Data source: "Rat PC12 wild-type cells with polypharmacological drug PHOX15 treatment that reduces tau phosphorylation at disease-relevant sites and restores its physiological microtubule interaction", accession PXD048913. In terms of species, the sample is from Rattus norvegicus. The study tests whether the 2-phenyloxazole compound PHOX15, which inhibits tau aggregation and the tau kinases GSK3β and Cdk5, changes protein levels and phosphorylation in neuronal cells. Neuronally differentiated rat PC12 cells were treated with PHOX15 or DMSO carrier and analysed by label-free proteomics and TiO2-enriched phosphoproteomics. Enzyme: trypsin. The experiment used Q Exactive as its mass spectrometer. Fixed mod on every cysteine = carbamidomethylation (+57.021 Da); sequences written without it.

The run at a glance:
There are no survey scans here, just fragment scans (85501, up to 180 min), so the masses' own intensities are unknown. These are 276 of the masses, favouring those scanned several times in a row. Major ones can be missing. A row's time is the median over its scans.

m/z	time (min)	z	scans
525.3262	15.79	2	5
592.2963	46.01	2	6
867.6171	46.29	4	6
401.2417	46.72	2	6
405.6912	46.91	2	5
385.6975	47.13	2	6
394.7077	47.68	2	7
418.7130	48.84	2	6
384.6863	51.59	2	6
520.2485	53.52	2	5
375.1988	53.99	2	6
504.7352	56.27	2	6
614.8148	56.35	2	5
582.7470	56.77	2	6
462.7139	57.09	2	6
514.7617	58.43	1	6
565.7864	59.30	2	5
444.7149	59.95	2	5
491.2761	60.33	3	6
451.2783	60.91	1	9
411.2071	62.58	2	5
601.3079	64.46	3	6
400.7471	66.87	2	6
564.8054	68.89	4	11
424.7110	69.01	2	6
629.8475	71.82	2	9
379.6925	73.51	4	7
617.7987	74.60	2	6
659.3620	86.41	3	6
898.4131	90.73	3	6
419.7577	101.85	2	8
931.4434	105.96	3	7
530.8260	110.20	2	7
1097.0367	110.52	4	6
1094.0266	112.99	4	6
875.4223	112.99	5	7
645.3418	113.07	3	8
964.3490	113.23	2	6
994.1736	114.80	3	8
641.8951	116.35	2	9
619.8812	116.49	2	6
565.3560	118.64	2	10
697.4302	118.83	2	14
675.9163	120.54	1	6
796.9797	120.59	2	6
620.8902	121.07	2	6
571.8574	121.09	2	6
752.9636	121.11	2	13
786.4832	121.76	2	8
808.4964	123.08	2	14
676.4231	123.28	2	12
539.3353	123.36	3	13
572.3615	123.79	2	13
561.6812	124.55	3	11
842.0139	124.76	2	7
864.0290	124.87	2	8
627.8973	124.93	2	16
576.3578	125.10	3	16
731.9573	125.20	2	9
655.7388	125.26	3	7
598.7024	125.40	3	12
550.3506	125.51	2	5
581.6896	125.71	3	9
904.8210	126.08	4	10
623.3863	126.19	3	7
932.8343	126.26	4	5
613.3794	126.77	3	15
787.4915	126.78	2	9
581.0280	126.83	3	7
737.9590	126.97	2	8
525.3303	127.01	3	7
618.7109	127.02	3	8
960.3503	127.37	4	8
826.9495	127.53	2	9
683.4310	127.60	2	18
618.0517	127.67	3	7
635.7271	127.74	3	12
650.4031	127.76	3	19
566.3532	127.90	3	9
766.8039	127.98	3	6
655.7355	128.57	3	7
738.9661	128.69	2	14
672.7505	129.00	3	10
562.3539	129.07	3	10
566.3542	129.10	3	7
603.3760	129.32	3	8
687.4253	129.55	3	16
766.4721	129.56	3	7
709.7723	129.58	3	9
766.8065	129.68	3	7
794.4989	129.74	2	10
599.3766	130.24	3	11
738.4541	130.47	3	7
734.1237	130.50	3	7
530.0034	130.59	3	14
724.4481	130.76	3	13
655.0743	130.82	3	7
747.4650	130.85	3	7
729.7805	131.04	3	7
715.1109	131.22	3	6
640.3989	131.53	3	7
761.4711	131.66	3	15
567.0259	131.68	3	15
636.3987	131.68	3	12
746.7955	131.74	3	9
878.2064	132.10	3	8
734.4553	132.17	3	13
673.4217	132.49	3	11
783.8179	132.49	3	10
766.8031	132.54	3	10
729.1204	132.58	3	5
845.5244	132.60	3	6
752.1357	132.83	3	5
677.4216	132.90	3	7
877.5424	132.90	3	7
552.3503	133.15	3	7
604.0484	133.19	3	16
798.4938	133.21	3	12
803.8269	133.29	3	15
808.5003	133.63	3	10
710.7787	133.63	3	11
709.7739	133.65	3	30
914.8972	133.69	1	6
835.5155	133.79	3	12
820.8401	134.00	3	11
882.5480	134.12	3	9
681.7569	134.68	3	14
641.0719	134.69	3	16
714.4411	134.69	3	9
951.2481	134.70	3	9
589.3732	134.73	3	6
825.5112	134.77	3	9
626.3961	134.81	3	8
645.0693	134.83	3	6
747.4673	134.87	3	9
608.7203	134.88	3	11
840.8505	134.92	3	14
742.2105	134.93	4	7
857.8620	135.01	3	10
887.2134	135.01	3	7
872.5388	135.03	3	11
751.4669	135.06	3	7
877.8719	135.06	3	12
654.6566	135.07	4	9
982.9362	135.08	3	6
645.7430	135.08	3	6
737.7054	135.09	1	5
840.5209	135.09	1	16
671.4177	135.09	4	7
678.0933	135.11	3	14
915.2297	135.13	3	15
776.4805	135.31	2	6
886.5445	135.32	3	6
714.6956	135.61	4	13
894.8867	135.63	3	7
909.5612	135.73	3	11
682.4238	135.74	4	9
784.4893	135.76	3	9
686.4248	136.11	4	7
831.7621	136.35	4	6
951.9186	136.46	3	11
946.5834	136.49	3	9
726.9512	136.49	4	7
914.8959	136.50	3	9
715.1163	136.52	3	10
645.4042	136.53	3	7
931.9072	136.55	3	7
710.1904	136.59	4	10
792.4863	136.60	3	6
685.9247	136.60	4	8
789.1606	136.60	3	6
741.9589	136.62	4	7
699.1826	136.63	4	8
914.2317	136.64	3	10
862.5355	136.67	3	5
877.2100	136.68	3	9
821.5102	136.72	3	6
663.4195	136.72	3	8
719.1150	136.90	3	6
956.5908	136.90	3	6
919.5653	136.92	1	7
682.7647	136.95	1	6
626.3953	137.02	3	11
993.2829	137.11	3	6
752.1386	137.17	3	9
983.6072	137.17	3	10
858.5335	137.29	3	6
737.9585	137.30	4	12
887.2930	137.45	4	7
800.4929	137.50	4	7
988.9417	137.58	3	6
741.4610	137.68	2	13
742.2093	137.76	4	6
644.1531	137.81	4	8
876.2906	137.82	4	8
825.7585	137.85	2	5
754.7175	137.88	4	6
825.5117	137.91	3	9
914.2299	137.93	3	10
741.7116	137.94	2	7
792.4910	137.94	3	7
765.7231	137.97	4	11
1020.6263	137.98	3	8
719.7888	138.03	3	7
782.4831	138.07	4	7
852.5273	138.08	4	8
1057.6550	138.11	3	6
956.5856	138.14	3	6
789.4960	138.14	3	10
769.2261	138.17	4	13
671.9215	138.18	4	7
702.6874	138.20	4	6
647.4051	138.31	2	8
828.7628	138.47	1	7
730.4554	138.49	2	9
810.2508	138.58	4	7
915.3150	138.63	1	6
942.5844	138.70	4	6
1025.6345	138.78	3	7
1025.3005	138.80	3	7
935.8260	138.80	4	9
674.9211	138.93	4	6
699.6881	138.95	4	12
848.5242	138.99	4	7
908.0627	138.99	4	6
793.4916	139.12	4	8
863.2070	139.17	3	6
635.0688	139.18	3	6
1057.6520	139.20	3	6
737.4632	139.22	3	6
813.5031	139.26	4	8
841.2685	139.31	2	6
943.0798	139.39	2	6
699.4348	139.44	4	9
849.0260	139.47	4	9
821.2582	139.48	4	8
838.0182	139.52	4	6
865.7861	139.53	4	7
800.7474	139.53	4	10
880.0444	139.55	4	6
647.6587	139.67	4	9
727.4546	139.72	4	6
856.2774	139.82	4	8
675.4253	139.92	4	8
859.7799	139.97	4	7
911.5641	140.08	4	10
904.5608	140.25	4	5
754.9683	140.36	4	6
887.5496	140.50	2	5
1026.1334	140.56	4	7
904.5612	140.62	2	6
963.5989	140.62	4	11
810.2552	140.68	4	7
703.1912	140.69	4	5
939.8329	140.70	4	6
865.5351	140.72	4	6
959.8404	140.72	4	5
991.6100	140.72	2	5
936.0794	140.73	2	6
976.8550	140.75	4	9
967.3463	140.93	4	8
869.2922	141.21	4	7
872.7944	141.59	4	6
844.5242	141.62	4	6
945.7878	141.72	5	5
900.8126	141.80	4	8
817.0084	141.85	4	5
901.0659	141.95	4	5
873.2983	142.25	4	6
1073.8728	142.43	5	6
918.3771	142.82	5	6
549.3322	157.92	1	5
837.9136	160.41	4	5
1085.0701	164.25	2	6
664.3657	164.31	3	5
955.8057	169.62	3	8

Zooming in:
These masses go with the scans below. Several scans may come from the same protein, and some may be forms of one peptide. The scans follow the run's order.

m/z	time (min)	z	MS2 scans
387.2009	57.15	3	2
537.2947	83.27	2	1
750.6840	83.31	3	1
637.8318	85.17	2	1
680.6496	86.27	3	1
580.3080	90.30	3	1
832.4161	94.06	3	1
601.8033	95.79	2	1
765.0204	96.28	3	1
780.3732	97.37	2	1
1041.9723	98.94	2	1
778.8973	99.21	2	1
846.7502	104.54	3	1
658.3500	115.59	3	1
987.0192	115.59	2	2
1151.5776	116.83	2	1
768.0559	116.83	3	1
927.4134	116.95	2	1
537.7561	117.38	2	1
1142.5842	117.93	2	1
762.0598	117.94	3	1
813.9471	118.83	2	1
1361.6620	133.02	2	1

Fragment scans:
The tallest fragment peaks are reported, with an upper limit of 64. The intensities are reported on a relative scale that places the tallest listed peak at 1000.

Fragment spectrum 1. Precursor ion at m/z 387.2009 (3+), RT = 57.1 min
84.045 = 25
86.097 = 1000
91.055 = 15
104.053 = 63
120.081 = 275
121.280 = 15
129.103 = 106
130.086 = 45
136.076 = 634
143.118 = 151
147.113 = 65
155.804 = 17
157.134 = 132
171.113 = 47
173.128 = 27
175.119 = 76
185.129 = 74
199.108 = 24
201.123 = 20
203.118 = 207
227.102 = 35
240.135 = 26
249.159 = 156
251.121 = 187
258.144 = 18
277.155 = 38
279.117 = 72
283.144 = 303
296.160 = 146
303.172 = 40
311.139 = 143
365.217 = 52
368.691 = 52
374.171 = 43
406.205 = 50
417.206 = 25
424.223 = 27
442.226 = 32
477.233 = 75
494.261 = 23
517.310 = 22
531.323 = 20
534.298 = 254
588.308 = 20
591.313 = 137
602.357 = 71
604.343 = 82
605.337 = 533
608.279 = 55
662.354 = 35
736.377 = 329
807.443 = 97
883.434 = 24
Explained peaks: 147.113 y1 +K, 534.298 y5, 605.337 y6 +A, 303.172 y6^2+, 736.377 y7 +M, 368.691 y7^2+, 442.226 y8^2+ +F, 277.155 b2 +IY, 424.223 b3 +F, 129.103 y1-18, 130.086 y1-17, 588.308 y6-17, 249.159 a2, 251.121 internal-FM-28, 279.117 internal-FM, 283.144 internal-YF-28, 311.139 internal-YF, 86.097 immonium L/I, 104.053 immonium M, 120.081 immonium F, 136.076 immonium Y
Possible peptides:
1. IYFMAGSSRK: 0.99

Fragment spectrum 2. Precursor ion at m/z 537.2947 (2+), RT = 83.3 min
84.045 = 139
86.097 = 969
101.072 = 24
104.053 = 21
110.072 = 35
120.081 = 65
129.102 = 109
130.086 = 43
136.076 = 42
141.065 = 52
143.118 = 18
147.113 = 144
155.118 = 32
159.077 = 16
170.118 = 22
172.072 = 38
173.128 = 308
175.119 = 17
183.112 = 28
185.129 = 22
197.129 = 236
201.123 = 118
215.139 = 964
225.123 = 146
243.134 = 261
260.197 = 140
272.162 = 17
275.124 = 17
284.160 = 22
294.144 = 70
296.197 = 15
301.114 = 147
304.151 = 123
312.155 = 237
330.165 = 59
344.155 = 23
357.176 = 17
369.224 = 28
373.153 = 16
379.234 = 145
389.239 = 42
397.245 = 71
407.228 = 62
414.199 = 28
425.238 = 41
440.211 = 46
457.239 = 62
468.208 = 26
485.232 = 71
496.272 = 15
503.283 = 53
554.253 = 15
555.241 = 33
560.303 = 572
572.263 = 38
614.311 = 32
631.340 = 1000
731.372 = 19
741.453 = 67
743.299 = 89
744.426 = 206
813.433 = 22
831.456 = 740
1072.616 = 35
Explained peaks: 147.113 y1 +K, 260.197 y2 +L, 389.239 y3 +E, 503.283 y4 +N, 560.303 y5 +G, 631.340 y6 +A, 744.426 y7 +L, 831.456 y8 +S, 243.134 b2 +EL, 330.165 b3 +S, 129.102 y1-18, 130.086 y1-17, 614.311 y6-17, 407.228 y8-18^2+, 225.123 b2-18, 312.155 b3-18, 425.238 b4-18, 496.272 b5-18, 215.139 a2, 172.072 internal-GN, 173.128 internal-LS-28, 183.112 internal-LS-18, 185.129 internal-LA, 201.123 internal-LS, 272.162 internal-SLA, 301.114 internal-GNE, 357.176 internal-NEL, 414.199 internal-GNEL, 84.045 immonium E-18, 86.097 immonium L/I
Possible peptides:
1. ELSLAGNELK: 0.99

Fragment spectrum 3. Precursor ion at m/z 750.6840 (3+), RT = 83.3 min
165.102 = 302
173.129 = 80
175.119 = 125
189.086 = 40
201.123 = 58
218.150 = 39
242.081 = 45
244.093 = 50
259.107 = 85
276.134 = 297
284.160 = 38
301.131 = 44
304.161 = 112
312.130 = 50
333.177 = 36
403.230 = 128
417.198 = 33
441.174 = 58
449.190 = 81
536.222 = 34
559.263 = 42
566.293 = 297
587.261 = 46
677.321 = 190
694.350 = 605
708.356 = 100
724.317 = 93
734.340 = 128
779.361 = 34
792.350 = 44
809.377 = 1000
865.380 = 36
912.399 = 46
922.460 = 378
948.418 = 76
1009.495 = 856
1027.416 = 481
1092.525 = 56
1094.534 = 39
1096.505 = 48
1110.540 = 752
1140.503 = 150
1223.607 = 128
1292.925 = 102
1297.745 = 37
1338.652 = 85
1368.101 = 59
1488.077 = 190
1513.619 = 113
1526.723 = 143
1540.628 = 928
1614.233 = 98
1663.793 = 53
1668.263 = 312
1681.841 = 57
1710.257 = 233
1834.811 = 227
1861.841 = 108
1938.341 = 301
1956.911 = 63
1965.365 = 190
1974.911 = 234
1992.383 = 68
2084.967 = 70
Explained peaks: 175.119 y1 +R, 304.161 y2 +E, 403.230 y3 +V, 566.293 y4 +Y, 694.350 y5 +Q, 809.377 y6 +D, 922.460 y7 +L, 1009.495 y8 +S, 1110.540 y9 +T, 1338.652 y11 +DI, 1526.723 y13 +ST, 1663.793 y14 +H, 1974.911 y17 +SSH, 276.134 b2 +FQ, 587.261 b5 +SSH, 724.317 b6 +H, 912.399 b8 +ST, 1027.416 b9 +D, 1140.503 b10 +I, 677.321 y5-17, 792.350 y6-17, 1092.525 y9-18, 1956.911 y17-18, 2084.967 y18-18, 259.107 b2-17, 559.263 a5, 173.129 internal-SL-28, 189.086 internal-ST, 201.123 internal-SL, 244.093 internal-DQ, 312.130 internal-SSH, 417.198 internal-STDI, 441.174 internal-HSTD, 449.190 internal-SSHH
Possible peptides:
1. FQSSHHSTDITSLDQYVER: 0.99

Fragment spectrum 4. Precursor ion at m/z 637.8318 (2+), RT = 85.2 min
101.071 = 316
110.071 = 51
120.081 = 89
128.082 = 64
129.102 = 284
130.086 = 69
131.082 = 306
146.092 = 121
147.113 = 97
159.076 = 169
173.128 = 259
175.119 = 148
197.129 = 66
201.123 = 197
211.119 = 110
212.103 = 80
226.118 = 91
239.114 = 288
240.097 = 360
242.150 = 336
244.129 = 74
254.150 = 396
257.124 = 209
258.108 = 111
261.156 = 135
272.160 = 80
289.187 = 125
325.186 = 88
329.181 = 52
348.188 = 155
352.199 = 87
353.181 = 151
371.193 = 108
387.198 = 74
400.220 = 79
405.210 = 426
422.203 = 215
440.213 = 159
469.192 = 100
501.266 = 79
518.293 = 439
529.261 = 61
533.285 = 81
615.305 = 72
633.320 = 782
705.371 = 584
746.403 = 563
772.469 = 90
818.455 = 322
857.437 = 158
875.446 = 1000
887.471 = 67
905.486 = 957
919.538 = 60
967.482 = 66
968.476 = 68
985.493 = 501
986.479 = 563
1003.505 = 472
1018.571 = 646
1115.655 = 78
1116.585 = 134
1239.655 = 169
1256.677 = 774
Explained peaks: 147.113 y1 +K, 261.156 y2 +N, 348.188 y3 +S, 405.210 y4 +G, 518.293 y5 +L, 633.320 y6 +D, 746.403 y7 +L, 875.446 y8 +E, 1003.505 y9 +Q, 1116.585 y10 +L, 159.076 b2 +AS, 272.160 b3 +L, 400.220 b4 +Q, 529.261 b5 +E, 129.102 y1-18, 130.086 y1-17, 244.129 y2-17, 387.198 y4-18, 501.266 y5-17, 615.305 y6-18, 857.437 y8-18, 985.493 y9-18, 986.479 y9-17, 254.150 b3-18, 131.082 a2, 173.128 internal-SL-28, 201.123 internal-SL, 240.097 internal-QE-18, 242.150 internal-LQ, 258.108 internal-QE, 329.181 internal-SLQ, 353.181 internal-LQE-18, 371.193 internal-LQE, 101.071 immonium Q
Possible peptides:
1. ASLQELDLGSNK: 0.99
Further peaks fit a co-eluting peptide: QQISLATQMVR, charge 2, m/z 637.85; its peaks: 175.119 y1, 257.124 b2, 533.285 y4, 705.371 y6, 818.455 y7, 905.486 y8, 1018.571 y9

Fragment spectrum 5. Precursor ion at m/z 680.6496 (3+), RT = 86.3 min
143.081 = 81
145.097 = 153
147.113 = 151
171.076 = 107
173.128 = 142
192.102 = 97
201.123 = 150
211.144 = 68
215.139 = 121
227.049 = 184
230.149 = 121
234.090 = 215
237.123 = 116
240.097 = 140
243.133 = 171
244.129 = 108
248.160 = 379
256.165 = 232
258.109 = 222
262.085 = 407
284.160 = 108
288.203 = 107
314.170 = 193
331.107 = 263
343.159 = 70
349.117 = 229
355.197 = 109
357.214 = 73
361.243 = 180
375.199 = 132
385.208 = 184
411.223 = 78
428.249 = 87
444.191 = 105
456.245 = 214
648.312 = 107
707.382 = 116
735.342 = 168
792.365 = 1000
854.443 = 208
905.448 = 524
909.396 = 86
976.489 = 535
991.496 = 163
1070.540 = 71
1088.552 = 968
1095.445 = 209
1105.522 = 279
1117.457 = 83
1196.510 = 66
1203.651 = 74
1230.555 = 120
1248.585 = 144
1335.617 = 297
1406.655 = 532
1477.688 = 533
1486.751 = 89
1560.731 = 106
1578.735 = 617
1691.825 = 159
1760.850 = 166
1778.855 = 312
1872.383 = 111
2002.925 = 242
Explained peaks: 147.113 y1 +K, 248.160 y2 +T, 361.243 y3 +L, 707.382 y6 +CSV, 854.443 y7 +F, 991.496 y8 +H, 1088.552 y9 +P, 1248.585 y10 +C, 1335.617 y11 +S, 1406.655 y12 +A, 1477.688 y13 +A, 1578.735 y14 +T, 1691.825 y15 +L, 1778.855 y16 +S, 262.085 b2 +TC, 349.117 b3 +S, 230.149 y2-18, 1070.540 y9-18, 1560.731 y14-18, 1760.850 y16-18, 331.107 b3-18, 444.191 b4-18, 234.090 a2, 173.128 internal-SL-28, 201.123 internal-SL, 215.139 internal-LT, 244.129 internal-TAA, 357.214 internal-LTAA
Possible peptides:
1. TCSLTAASCPHFCSVLTK: 0.99
Further peaks fit a co-eluting peptide: AALEALGSCLNNK, charge 2, m/z 680.85; its peaks: 143.081 b2, 256.165 b3, 375.199 y3, 385.208 b4, 456.245 b5, 648.312 y5, 735.342 y6, 792.365 y7, 905.448 y8, 976.489 y9, 1105.522 y10

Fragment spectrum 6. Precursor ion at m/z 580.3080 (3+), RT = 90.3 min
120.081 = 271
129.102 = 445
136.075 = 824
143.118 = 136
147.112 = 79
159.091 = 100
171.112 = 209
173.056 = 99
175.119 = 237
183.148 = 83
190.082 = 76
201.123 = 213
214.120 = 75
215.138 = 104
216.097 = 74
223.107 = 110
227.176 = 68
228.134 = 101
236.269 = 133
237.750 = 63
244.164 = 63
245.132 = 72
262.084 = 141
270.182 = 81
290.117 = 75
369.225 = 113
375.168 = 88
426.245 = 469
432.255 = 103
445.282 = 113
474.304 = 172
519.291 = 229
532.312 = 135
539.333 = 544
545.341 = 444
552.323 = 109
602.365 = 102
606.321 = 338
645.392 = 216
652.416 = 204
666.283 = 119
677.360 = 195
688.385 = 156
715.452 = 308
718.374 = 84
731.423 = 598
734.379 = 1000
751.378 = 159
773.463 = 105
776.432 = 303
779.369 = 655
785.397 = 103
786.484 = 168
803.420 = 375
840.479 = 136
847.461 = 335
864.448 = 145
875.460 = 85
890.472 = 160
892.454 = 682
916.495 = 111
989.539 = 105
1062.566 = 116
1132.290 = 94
Explained peaks: 175.119 y1 +R, 432.255 y4 +LSG, 519.291 y5 +S, 606.321 y6 +S, 677.360 y7 +A, 734.379 y8 +G, 847.461 y9 +L, 666.283 b6, 779.369 b7 +L, 892.454 b8 +L, 1062.566 b10 +LG, 751.378 a7, 216.097 internal-GAS, 136.075 immonium Y
Possible peptides:
1. YRSDGSLLLGASSLSGR: 0.99

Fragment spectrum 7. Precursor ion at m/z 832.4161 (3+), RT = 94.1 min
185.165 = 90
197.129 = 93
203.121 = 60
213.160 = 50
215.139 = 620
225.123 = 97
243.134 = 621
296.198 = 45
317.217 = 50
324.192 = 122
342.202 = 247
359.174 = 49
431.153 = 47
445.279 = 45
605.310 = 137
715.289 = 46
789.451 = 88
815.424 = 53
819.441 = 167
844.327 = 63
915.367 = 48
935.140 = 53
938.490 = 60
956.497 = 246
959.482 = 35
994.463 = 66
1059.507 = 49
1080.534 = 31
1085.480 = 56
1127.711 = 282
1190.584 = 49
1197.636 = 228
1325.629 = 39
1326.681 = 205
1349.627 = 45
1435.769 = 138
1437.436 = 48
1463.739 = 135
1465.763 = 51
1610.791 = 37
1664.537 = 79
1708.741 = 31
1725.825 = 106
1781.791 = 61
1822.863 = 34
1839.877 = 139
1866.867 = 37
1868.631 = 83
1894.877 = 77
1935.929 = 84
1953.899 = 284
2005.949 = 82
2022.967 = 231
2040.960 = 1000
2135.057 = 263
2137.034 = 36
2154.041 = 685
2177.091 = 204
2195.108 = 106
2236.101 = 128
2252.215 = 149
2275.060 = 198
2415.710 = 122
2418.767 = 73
Explained peaks: 317.217 y3 +GLK, 445.279 y4 +Q, 605.310 y5 +C, 819.441 y7 +TL, 956.497 y8 +H, 1197.636 y11 +AGI, 1326.681 y12 +E, 1463.739 y13 +H, 1610.791 y14 +F, 1725.825 y15 +D, 1839.877 y16 +N, 1953.899 y17 +N, 2040.960 y18 +S, 2154.041 y19 +L, 243.134 b2 +EL, 342.202 b3 +V, 938.490 y8-18, 1822.863 y16-17, 1935.929 y17-18, 2022.967 y18-18, 2137.034 y19-17, 2236.101 y20-17, 225.123 b2-18, 324.192 b3-18, 215.139 a2, 185.165 internal-LV-28, 213.160 internal-LV, 431.153 internal-SNND
Possible peptides:
1. ELVLSNNDFHEAGIHTLCQGLK: 0.99

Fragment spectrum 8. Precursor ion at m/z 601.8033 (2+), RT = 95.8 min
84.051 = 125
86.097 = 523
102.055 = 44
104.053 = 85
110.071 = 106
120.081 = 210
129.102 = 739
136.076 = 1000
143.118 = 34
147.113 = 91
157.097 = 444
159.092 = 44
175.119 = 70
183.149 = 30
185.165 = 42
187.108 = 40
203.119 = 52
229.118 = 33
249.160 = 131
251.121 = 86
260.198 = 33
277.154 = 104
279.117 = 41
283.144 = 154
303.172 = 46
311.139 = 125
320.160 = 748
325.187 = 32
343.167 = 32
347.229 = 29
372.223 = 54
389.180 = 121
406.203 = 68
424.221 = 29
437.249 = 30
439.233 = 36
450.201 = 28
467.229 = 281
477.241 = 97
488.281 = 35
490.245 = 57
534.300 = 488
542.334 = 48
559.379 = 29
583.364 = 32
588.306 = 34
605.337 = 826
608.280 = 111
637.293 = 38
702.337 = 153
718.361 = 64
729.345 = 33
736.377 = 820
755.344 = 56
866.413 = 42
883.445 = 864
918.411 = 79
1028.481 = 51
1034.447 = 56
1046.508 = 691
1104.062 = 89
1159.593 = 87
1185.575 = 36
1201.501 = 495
Against scan 1, the neutral mass is about 43.01 Da heavier. The peaks in common include scan 1's y1, y5, y6, y6^2+ and y7. Moved by the same mass: that scan's b2 to 320.160, b3 to 467.229.
Explained peaks: 147.113 y1 +K, 534.300 y5, 605.337 y6 +A, 303.172 y6^2+, 736.377 y7 +M, 883.445 y8 +F, 1046.508 y9 +Y, 157.097 b1 +[Carbamyl]-I, 320.160 b2 +Y, 467.229 b3 +F, 588.306 y6-17, 718.361 y7-18, 866.413 y8-17, 129.102 a1, 439.233 a3, 251.121 internal-FM-28, 279.117 internal-FM, 283.144 internal-YF-28, 311.139 internal-YF, 86.097 immonium L/I, 104.053 immonium M, 120.081 immonium F, 136.076 immonium Y
Possible peptides:
1. [Carbamyl]-IYFMAGSSRK: 0.85

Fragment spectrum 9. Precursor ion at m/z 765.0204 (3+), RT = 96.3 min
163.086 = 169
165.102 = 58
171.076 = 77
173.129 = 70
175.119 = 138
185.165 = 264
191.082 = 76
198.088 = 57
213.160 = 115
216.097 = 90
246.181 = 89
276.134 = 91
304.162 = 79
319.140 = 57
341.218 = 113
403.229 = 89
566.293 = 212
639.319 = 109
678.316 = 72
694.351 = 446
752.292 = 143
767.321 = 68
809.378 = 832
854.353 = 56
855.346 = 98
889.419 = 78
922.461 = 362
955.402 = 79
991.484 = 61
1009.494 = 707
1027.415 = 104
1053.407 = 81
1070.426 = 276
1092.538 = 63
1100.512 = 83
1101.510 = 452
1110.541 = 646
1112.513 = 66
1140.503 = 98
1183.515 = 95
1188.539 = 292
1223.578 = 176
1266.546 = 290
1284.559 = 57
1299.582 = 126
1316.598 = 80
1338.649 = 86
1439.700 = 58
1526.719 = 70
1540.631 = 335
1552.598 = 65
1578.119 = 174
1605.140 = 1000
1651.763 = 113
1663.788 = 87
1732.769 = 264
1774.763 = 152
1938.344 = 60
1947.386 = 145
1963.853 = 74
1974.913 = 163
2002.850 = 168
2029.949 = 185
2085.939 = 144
Compared with scan 3, this peptide measures about 43.01 Da heavier. The peaks in common include that scan's y6, y7, y8, y9, y11, y13, y14 and y17. Moved by the same mass: that scan's b2 to 319.140, b6 to 767.321, b8 to 955.402, b9 to 1070.426, b10 to 1183.515.
Explained peaks: 175.119 y1 +R, 304.162 y2 +E, 403.229 y3 +V, 566.293 y4 +Y, 694.351 y5 +Q, 809.378 y6 +D, 922.461 y7 +L, 1009.494 y8 +S, 1110.541 y9 +T, 1338.649 y11 +DI, 1439.700 y12 +T, 1526.719 y13 +S, 1663.788 y14 +H, 1974.913 y17 +SSH, 191.082 b1 +[Carbamyl]-F, 319.140 b2 +Q, 767.321 b6, 854.353 b7 +S, 955.402 b8 +T, 1070.426 b9 +D, 1183.515 b10 +I, 1284.559 b11 +T, 991.484 y8-18, 1092.538 y9-18, 2085.939 y18-17, 1053.407 b9-17, 1266.546 b11-18, 163.086 a1, 198.088 internal-QS-18, 216.097 internal-QS
Possible peptides:
1. [Carbamyl]-FQSSHHSTDITSLDQYVER: 0.90

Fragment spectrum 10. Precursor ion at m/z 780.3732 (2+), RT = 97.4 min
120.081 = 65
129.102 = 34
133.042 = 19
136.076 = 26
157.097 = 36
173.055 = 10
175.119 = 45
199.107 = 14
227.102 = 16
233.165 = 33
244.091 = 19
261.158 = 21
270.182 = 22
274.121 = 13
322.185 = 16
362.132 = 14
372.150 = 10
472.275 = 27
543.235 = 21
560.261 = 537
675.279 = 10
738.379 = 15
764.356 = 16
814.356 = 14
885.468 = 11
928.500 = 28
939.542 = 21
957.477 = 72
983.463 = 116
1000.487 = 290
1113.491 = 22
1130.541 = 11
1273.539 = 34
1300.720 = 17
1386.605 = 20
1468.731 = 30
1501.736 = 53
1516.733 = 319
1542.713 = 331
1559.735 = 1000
Explained peaks: 175.119 y1 +R, 560.261 y4 +PQC, 675.279 y5 +D, 1130.541 y9, 157.097 b1 +[Carbamyl]-L, 270.182 b2 +L, 885.468 b7, 1000.487 b8 +D, 543.235 y4-17, 814.356 y6-17, 1273.539 y10-17, 983.463 b8-17, 129.102 a1, 1559.735 prec, 133.042 immonium C(cam)
Possible peptides:
1. [Carbamyl]-LLCEGLRDPQCR: 0.90

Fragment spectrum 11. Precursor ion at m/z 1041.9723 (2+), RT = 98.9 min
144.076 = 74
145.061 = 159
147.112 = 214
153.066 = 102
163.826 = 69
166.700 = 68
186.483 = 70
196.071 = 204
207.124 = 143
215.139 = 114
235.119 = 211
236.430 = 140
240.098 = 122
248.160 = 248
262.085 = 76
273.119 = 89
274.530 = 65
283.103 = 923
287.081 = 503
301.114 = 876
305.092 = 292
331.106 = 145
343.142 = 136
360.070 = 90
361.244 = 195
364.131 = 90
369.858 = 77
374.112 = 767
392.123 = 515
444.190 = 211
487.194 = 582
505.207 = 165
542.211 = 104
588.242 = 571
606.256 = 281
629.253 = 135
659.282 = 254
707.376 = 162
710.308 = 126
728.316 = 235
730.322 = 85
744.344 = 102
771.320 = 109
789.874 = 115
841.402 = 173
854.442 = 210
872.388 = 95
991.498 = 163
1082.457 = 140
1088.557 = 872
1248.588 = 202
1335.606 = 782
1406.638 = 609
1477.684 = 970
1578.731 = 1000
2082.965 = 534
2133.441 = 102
Relative to scan 5, the neutral mass is about 43.00 Da heavier. The peaks in common include scan 5's y7, y8, y9, y10, y11, y12, y13 and y14. Moved by the same mass: scan 5's b2 to 305.092, b3 to 392.123.
Explained peaks: 147.112 y1 +K, 248.160 y2 +T, 361.244 y3 +L, 707.376 y6 +CSV, 854.442 y7 +F, 991.498 y8 +H, 1088.557 y9 +P, 1248.588 y10 +C, 1335.606 y11 +S, 1406.638 y12 +A, 1477.684 y13 +A, 1578.731 y14 +T, 789.874 y14^2+, 145.061 b1 +[Carbamyl]-T, 305.092 b2 +C, 392.123 b3 +S, 505.207 b4 +L, 606.256 b5 +T, 287.081 b2-18, 374.112 b3-18, 487.194 b4-18, 588.242 b5-18, 659.282 b6-18, 730.322 b7-18, 364.131 a3, 207.124 internal-PH-28, 215.139 internal-LT, 235.119 internal-PH, 629.253 internal-PHFCS, 728.316 internal-PHFCSV
Possible peptides:
1. [Carbamyl]-TCSLTAASCPHFCSVLTK: 0.90

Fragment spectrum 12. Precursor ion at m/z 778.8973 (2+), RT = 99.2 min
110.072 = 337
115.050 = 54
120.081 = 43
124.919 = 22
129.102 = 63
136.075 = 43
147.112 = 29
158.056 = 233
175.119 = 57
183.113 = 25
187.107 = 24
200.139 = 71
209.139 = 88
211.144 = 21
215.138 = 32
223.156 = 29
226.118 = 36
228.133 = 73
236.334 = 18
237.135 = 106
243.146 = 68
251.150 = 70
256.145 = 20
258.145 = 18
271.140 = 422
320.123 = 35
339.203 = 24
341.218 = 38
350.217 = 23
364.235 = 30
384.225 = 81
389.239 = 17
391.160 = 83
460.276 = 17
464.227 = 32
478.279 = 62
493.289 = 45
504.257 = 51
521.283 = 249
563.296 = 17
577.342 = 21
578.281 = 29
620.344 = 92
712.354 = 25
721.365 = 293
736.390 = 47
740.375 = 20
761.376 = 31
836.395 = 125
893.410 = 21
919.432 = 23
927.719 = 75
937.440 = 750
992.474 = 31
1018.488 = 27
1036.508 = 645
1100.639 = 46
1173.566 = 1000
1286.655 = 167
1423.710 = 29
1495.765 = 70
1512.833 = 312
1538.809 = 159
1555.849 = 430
Explained peaks: 175.119 y1 +R, 464.227 y4 +GMT, 563.296 y5 +V, 721.365 y7 +TG, 836.395 y8 +D, 937.440 y9 +T, 1036.508 y10 +V, 1173.566 y11 +H, 1286.655 y12 +L, 158.056 b1 +[Carbamyl]-N, 271.140 b2 +L, 384.225 b3 +L, 521.283 b4 +H, 919.432 y9-18, 578.281 y11-18^2+, 504.257 b4-17, 243.146 a2, 493.289 a4, 209.139 internal-HV-28, 223.156 internal-LH-28, 237.135 internal-HV, 251.150 internal-LH, 258.145 internal-TGV, 350.217 internal-LHV, 364.235 internal-LLH, 110.072 immonium H
Possible peptides:
1. [Carbamyl]-NLLHVTDTGVGMTR: 0.90

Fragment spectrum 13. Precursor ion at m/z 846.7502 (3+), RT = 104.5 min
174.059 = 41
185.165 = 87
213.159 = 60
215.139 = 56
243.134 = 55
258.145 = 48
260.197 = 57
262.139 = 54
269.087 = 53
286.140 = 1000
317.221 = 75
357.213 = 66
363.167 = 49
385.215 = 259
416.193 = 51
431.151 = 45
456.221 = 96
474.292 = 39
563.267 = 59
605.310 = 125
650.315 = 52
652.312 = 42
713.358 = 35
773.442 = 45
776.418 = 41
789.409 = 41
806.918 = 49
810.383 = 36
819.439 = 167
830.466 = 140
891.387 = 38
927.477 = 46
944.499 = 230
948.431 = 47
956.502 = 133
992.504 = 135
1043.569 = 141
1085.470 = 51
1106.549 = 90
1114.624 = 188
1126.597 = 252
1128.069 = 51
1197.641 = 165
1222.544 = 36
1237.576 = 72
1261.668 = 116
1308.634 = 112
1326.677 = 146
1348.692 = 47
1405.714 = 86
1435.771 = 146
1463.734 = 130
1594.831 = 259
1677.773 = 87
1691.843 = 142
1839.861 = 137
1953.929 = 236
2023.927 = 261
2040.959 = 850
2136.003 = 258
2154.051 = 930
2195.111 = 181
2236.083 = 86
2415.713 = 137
Relative to scan 7, this peptide measures about 43.00 Da heavier. Recurring here: that scan's y8, y11, y12, y13, y16, y17, y18 and y19. Shifted by that mass: that scan's b2 to 286.140, b3 to 385.215.
Explained peaks: 260.197 y2 +LK, 317.221 y3 +G, 605.310 y5 +CQ, 819.439 y7 +TL, 956.502 y8 +H, 1126.597 y10 +GI, 1197.641 y11 +A, 1326.677 y12 +E, 1463.734 y13 +H, 1839.861 y16 +NDF, 1953.929 y17 +N, 2040.959 y18 +S, 2154.051 y19 +L, 286.140 b2 +[Carbamyl]-EL, 385.215 b3 +V, 2023.927 y18-17, 2136.003 y19-18, 2236.083 y20-17, 258.145 a2, 357.213 a3, 185.165 internal-LV-28, 213.159 internal-LV, 215.139 internal-TL, 431.151 internal-SNND
Possible peptides:
1. [Carbamyl]-ELVLSNNDFHEAGIHTLCQGLK: 0.90

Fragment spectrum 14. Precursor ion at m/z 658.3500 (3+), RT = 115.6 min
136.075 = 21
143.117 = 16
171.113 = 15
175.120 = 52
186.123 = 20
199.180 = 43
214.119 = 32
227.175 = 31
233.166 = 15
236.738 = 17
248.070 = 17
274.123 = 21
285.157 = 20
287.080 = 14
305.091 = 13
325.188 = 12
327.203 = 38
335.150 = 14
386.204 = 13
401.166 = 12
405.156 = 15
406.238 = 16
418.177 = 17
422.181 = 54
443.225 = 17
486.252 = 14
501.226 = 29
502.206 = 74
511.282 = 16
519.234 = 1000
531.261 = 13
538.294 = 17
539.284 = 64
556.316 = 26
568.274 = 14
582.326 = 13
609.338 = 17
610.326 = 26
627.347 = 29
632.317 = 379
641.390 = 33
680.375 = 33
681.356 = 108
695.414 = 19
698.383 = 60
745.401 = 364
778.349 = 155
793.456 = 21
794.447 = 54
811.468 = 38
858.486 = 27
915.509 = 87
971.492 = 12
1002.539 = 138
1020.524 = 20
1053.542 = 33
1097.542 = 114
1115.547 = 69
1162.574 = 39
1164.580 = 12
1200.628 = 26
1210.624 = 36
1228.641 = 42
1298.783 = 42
Explained peaks: 175.120 y1 +R, 335.150 y2 +C, 422.181 y3 +S, 519.234 y4 +P, 632.317 y5 +L, 745.401 y6 +L, 858.486 y7 +L, 915.509 y8 +G, 1002.539 y9 +S, 1162.574 y10 +C, 171.113 b2 +LG, 285.157 b3 +N, 386.204 b4 +T, 443.225 b5 +G, 556.316 b6 +I, 627.347 b7 +A, 698.383 b8 +A, 811.468 b9 +L, 971.492 b10 +C, 1115.547 b12 +SG, 1228.641 b13 +L, 405.156 y3-17, 501.226 y4-18, 502.206 y4-17, 538.294 b6-18, 539.284 b6-17, 609.338 b7-18, 610.326 b7-17, 680.375 b8-18, 681.356 b8-17, 793.456 b9-18, 794.447 b9-17, 1097.542 b12-18, 1210.624 b13-18, 143.117 a2, 199.180 internal-LL-28, 227.175 internal-LL, 248.070 internal-CS, 274.123 internal-LC, 287.080 internal-CSG-18, 305.091 internal-CSG, 418.177 internal-LCSG
Possible peptides:
1. LGNTGIAALCSGLLLPSCR: 0.99

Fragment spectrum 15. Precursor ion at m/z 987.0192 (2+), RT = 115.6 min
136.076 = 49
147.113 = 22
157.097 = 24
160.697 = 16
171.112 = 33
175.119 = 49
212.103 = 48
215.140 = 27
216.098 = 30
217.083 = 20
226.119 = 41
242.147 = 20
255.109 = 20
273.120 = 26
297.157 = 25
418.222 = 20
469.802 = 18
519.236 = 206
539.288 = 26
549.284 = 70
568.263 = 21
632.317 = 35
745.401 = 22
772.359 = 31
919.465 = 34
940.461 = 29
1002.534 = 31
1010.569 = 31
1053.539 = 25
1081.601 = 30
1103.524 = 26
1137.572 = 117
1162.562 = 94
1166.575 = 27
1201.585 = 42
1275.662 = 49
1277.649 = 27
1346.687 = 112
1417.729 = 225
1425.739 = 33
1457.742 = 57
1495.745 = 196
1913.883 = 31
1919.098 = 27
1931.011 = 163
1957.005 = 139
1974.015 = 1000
Same neutral mass as scan 14, in a different charge state and at about the same time. Shared peaks include that scan's b2, y1, y4, y5, y6, y9 and y10.
Explained peaks: 175.119 y1 +R, 519.236 y4 +PSC, 632.317 y5 +L, 745.401 y6 +L, 1002.534 y9 +SGL, 1162.562 y10 +C, 1275.662 y11 +L, 1346.687 y12 +A, 1417.729 y13 +A, 171.112 b2 +LG, 539.288 b6-17, 242.147 internal-GIA, 255.109 internal-GNT-18, 273.120 internal-GNT
Possible peptides:
1. LGNTGIAALCSGLLLPSCR: 0.99

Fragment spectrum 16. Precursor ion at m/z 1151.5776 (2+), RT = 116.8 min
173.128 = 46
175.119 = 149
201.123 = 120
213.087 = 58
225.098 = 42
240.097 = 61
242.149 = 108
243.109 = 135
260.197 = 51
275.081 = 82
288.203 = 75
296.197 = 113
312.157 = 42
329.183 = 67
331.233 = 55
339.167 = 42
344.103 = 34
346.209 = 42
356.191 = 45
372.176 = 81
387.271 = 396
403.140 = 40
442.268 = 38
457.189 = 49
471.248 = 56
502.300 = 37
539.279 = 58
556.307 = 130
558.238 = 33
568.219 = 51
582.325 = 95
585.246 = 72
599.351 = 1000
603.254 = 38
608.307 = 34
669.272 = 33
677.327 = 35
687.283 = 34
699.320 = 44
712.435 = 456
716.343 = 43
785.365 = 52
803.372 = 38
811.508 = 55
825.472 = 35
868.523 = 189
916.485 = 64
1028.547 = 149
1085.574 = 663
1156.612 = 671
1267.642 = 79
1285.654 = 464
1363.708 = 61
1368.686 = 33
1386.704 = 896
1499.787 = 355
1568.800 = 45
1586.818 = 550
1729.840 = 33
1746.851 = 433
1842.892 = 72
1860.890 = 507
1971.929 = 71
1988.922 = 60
Explained peaks: 175.119 y1 +R, 288.203 y2 +L, 387.271 y3 +V, 502.300 y4 +D, 599.351 y5 +P, 712.435 y6 +L, 811.508 y7 +V, 868.523 y8 +G, 1028.547 y9 +C, 1085.574 y10 +G, 1156.612 y11 +A, 1285.654 y12 +E, 1386.704 y13 +T, 1499.787 y14 +L, 1586.818 y15 +S, 1746.851 y16 +C, 1860.890 y17 +N, 201.123 b2 +LS, 442.268 b4 +LQ, 556.307 b5 +N, 716.343 b6 +C, 803.372 b7 +S, 582.325 y5-17, 1267.642 y12-18, 1368.686 y13-18, 1568.800 y15-18, 1842.892 y17-18, 1971.929 y18-17, 296.197 b3-18, 539.279 b5-17, 785.365 b7-18, 173.128 a2, 213.087 internal-PD, 242.149 internal-LQ, 243.109 internal-QN, 275.081 internal-NC, 312.157 internal-PDV, 329.183 internal-SLQ, 356.191 internal-LQN, 403.140 internal-QNC
Possible peptides:
1. LSLQNCSLTEAGCGVLPDVLR: 0.99

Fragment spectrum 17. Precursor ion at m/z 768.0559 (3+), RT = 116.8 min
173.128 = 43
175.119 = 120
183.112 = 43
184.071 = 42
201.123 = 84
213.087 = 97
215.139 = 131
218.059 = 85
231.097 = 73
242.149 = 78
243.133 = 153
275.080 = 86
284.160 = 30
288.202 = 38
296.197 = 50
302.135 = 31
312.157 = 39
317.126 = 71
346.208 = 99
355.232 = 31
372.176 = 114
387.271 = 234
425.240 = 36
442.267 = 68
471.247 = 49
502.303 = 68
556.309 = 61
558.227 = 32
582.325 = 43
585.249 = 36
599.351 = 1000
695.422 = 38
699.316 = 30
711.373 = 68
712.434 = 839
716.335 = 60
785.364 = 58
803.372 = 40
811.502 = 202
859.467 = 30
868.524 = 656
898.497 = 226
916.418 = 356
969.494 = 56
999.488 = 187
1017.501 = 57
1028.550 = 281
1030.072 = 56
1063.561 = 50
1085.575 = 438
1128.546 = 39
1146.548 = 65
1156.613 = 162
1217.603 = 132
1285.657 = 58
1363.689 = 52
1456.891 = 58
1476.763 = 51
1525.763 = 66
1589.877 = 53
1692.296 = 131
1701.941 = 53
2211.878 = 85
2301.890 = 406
The same neutral mass as scan 16, at another charge and at about the same time. Shared peaks include scan 16's y5, y6, y7, y8, y9, y10, y11 and y12.
Explained peaks: 175.119 y1 +R, 288.202 y2 +L, 387.271 y3 +V, 502.303 y4 +D, 599.351 y5 +P, 712.434 y6 +L, 811.502 y7 +V, 868.524 y8 +G, 1028.550 y9 +C, 1085.575 y10 +G, 1156.613 y11 +A, 1285.657 y12 +E, 201.123 b2 +LS, 442.267 b4 +LQ, 556.309 b5 +N, 716.335 b6 +C, 803.372 b7 +S, 1017.501 b9 +LT, 1146.548 b10 +E, 582.325 y5-17, 183.112 b2-18, 296.197 b3-18, 425.240 b4-17, 699.316 b6-17, 785.364 b7-18, 999.488 b9-18, 173.128 a2, 213.087 internal-PD, 215.139 internal-LT, 218.059 internal-GC, 231.097 internal-TE, 242.149 internal-LQ, 275.080 internal-NC, 302.135 internal-TEA, 312.157 internal-PDV, 317.126 internal-CGV
Possible peptides:
1. LSLQNCSLTEAGCGVLPDVLR: 0.99

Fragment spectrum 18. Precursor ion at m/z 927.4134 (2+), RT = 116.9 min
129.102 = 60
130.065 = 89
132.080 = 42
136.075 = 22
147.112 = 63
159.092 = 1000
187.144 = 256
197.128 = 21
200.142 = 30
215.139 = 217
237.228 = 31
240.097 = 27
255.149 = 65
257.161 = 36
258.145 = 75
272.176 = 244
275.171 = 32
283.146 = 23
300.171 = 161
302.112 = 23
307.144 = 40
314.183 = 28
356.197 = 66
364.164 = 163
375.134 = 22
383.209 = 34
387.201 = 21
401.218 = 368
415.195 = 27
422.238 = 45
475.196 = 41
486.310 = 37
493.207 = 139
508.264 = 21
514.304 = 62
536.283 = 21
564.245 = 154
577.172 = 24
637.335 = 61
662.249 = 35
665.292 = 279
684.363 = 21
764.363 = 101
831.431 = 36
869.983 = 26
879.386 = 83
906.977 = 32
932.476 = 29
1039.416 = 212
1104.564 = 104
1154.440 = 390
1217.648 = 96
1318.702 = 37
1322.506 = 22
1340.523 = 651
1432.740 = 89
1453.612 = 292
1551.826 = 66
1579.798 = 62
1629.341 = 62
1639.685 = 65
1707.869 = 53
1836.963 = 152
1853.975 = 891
Explained peaks: 147.112 y1 +K, 307.144 y2 +C, 364.164 y3 +G, 493.207 y4 +E, 564.245 y5 +A, 665.292 y6 +T, 764.363 y7 +V, 879.386 y8 +D, 1039.416 y9 +C, 1154.440 y10 +D, 1340.523 y11 +W, 1453.612 y12 +L, 1639.685 y13 +W, 215.139 b2 +TL, 401.218 b3 +W, 514.304 b4 +L, 129.102 y1-18, 475.196 y4-18, 1322.506 y11-18, 662.249 y11-17^2+, 197.128 b2-18, 383.209 b3-18, 187.144 a2, 486.310 a4, 272.176 internal-LW-28, 300.171 internal-LW, 302.112 internal-WD, 375.134 internal-CDV, 415.195 internal-LWD, 577.172 internal-WDCD, 159.092 immonium W
Possible peptides:
1. TLWLWDCDVTAEGCK: 0.99
Further peaks fit a co-eluting peptide: DRLVAEFTTALTNFQK, charge 2, m/z 927.49; its peaks: 275.171 y2, 422.238 y3, 536.283 y4, 684.363 b6, 831.431 b7, 1104.564 b10, 1217.648 b11, 1318.702 b12, 1432.740 b13, 1707.869 b15

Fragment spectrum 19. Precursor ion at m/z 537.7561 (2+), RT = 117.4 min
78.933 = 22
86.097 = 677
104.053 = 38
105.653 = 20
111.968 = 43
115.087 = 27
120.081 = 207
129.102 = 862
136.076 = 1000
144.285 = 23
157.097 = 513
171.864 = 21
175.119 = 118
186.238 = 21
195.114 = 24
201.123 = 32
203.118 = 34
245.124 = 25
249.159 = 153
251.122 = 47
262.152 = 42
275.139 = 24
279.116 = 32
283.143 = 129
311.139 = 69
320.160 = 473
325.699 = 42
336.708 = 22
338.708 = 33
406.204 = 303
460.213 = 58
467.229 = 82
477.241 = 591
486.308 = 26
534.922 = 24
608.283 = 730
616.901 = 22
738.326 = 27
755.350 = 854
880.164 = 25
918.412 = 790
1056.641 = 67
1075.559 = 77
Relative to scan 8, this peptide measures about 128.09 Da lighter. Shared peaks include scan 8's b1, b2 and b3. Moved by the same mass: scan 8's y5 to 406.204 (y4 here), y6 to 477.241 (y5 here), y7 to 608.283 (y6 here), y8 to 755.350 (y7 here), y9 to 918.412 (y8 here).
Explained peaks: 175.119 y1 +R, 262.152 y2 +S, 406.204 y4 +GS, 477.241 y5 +A, 608.283 y6 +M, 755.350 y7 +F, 918.412 y8 +Y, 157.097 b1 +[Carbamyl]-I, 320.160 b2 +Y, 467.229 b3 +F, 245.124 y2-17, 460.213 y5-17, 738.326 y7-17, 129.102 a1, 251.122 internal-FM-28, 279.116 internal-FM, 283.143 internal-YF-28, 311.139 internal-YF, 86.097 immonium L/I, 104.053 immonium M, 120.081 immonium F, 136.076 immonium Y
Possible peptides:
1. [Carbamyl]-IYFMAGSSR: 0.90

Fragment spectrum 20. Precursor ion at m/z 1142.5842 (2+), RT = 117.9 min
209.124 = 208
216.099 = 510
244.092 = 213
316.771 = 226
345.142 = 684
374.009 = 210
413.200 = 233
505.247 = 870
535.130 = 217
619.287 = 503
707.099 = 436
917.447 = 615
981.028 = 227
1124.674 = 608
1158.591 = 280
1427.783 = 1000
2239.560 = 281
Explained peaks: 505.247 y4, 619.287 y5 +N, 917.447 y8 +GLQ, 1158.591 y10 +LQ, 1427.783 y13 +GLV, 216.099 b2 +TN, 345.142 b3 +E, 244.092 internal-NE
Possible peptides:
1. TNELGDAGVGLVLQGLQNPTCK: 0.90

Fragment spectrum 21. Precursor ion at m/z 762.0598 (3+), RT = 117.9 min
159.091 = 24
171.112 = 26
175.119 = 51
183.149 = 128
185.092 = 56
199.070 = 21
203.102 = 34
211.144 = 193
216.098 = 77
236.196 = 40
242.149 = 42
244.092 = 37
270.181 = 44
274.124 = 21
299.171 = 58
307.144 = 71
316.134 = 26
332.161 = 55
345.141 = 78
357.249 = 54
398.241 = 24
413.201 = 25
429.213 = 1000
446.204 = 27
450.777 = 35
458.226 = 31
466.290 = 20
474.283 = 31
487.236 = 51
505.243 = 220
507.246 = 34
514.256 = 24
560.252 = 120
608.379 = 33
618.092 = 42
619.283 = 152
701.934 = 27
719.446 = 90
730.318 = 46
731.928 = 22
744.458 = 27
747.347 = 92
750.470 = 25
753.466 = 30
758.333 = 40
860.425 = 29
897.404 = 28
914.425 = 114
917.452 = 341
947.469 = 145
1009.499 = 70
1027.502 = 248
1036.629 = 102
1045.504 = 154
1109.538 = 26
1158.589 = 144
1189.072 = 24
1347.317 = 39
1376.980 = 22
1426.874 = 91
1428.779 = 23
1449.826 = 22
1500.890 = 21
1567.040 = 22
The same neutral mass as scan 20, in a different charge state and at about the same time. Recurring here: scan 20's b2, b3, y4, y5, y8 and y10.
Explained peaks: 307.144 y2 +CK, 505.243 y4 +PT, 619.283 y5 +N, 747.347 y6 +Q, 860.425 y7 +L, 917.452 y8 +G, 1045.504 y9 +Q, 1158.589 y10 +L, 216.098 b2 +TN, 345.141 b3 +E, 458.226 b4 +L, 758.333 b8, 914.425 b10 +VG, 1027.502 b11 +L, 487.236 y4-18, 730.318 y6-17, 514.256 y9-18^2+, 199.070 b2-17, 897.404 b10-17, 1009.499 b11-18, 1109.538 b12-17, 171.112 internal-LG, 242.149 internal-LQ, 244.092 internal-NE, 270.181 internal-VGL, 299.171 internal-LQG, 398.241 internal-VLQG
Possible peptides:
1. TNELGDAGVGLVLQGLQNPTCK: 0.99

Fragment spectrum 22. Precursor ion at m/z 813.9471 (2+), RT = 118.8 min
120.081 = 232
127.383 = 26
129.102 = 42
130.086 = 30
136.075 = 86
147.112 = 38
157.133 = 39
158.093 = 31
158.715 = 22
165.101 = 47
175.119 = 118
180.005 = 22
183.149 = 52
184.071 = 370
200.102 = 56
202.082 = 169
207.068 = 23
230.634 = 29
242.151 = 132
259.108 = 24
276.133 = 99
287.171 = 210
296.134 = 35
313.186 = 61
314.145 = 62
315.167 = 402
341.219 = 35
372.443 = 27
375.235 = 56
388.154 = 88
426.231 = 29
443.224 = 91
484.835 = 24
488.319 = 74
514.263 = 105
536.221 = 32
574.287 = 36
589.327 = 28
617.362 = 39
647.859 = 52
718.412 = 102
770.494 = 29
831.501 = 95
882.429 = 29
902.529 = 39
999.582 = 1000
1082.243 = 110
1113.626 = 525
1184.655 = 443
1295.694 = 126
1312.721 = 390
Explained peaks: 175.119 y1 +R, 375.235 y3 +SL, 488.319 y4 +L, 617.362 y5 +E, 718.412 y6 +T, 831.501 y7 +L, 902.529 y8 +A, 999.582 y9 +P, 1113.626 y10 +N, 1184.655 y11 +A, 1312.721 y12 +Q, 202.082 b2 +[Carbamyl]-SA, 315.167 b3 +I, 443.224 b4 +Q, 514.263 b5 +A, 158.093 y1-17, 1295.694 y12-17, 647.859 y12-18^2+, 184.071 b2-18, 287.171 a3, 200.102 internal-QA, 242.151 internal-IQ, 313.186 internal-AIQ, 314.145 internal-QAN
Possible peptides:
1. [Carbamyl]-SAIQANPALTELSLR: 0.90

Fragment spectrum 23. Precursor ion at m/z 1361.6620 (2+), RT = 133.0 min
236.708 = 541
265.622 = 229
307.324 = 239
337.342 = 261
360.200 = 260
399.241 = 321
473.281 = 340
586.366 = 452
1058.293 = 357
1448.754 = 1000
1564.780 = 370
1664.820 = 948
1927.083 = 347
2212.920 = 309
Explained peaks: 360.200 y3 +ANR, 473.281 y4 +L, 586.366 y5 +L, 1448.754 y14, 1664.820 y16 +TD, 399.241 b3 +VLW
Possible peptides:
1. VLWLGDCDVTDSGCSSLATVLLANR: 0.90

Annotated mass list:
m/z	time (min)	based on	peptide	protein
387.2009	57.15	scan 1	IYFMAGSSRK	Hsp90b1
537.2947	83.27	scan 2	ELSLAGNELK	Rnh1
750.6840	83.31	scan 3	FQSSHHSTDITSLDQYVER	Hsp90b1
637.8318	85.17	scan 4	ASLQELDLGSNK	Rnh1
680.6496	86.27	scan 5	TCSLTAASCPHFCSVLTK	Rnh1
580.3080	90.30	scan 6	YRSDGSLLLGASSLSGR	Wdr77
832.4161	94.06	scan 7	ELVLSNNDFHEAGIHTLCQGLK	Rnh1
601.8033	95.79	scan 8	[Carbamyl]-IYFMAGSSRK	Hsp90b1
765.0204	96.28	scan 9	[Carbamyl]-FQSSHHSTDITSLDQYVER	Hsp90b1
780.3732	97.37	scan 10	[Carbamyl]-LLCEGLRDPQCR	Rnh1
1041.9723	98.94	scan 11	[Carbamyl]-TCSLTAASCPHFCSVLTK	Rnh1
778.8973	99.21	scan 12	[Carbamyl]-NLLHVTDTGVGMTR	Hsp90b1
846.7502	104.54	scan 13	[Carbamyl]-ELVLSNNDFHEAGIHTLCQGLK	Rnh1
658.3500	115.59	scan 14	LGNTGIAALCSGLLLPSCR	Rnh1
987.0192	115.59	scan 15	LGNTGIAALCSGLLLPSCR	Rnh1
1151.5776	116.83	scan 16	LSLQNCSLTEAGCGVLPDVLR	Rnh1
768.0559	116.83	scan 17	LSLQNCSLTEAGCGVLPDVLR	Rnh1
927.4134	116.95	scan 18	TLWLWDCDVTAEGCK	Rnh1
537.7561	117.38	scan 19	[Carbamyl]-IYFMAGSSR	Hsp90b1
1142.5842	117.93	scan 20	TNELGDAGVGLVLQGLQNPTCK	Rnh1
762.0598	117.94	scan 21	TNELGDAGVGLVLQGLQNPTCK	Rnh1
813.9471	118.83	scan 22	[Carbamyl]-SAIQANPALTELSLR	Rnh1
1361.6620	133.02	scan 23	VLWLGDCDVTDSGCSSLATVLLANR	Rnh1

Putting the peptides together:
- Scans 1, 3, 8, 9, 12 and 19: 4 peptides of Endoplasmin (Hsp90b1, Q66HD0). These scans cover residues 143-156, 512-530 and 538-547 of its 804 residues.
- Scans 2, 4, 5, 7, 10, 11, 13, 14, 15, 16, 17, 18, 20, 21, 22 and 23: 11 peptides of Ribonuclease inhibitor (Rnh1, P29315). These scans cover residues 45-81, 85-105, 127-138, 169-190, 222-252, 255-269, 283-292, 317-334 and 369-393 of its 456 residues.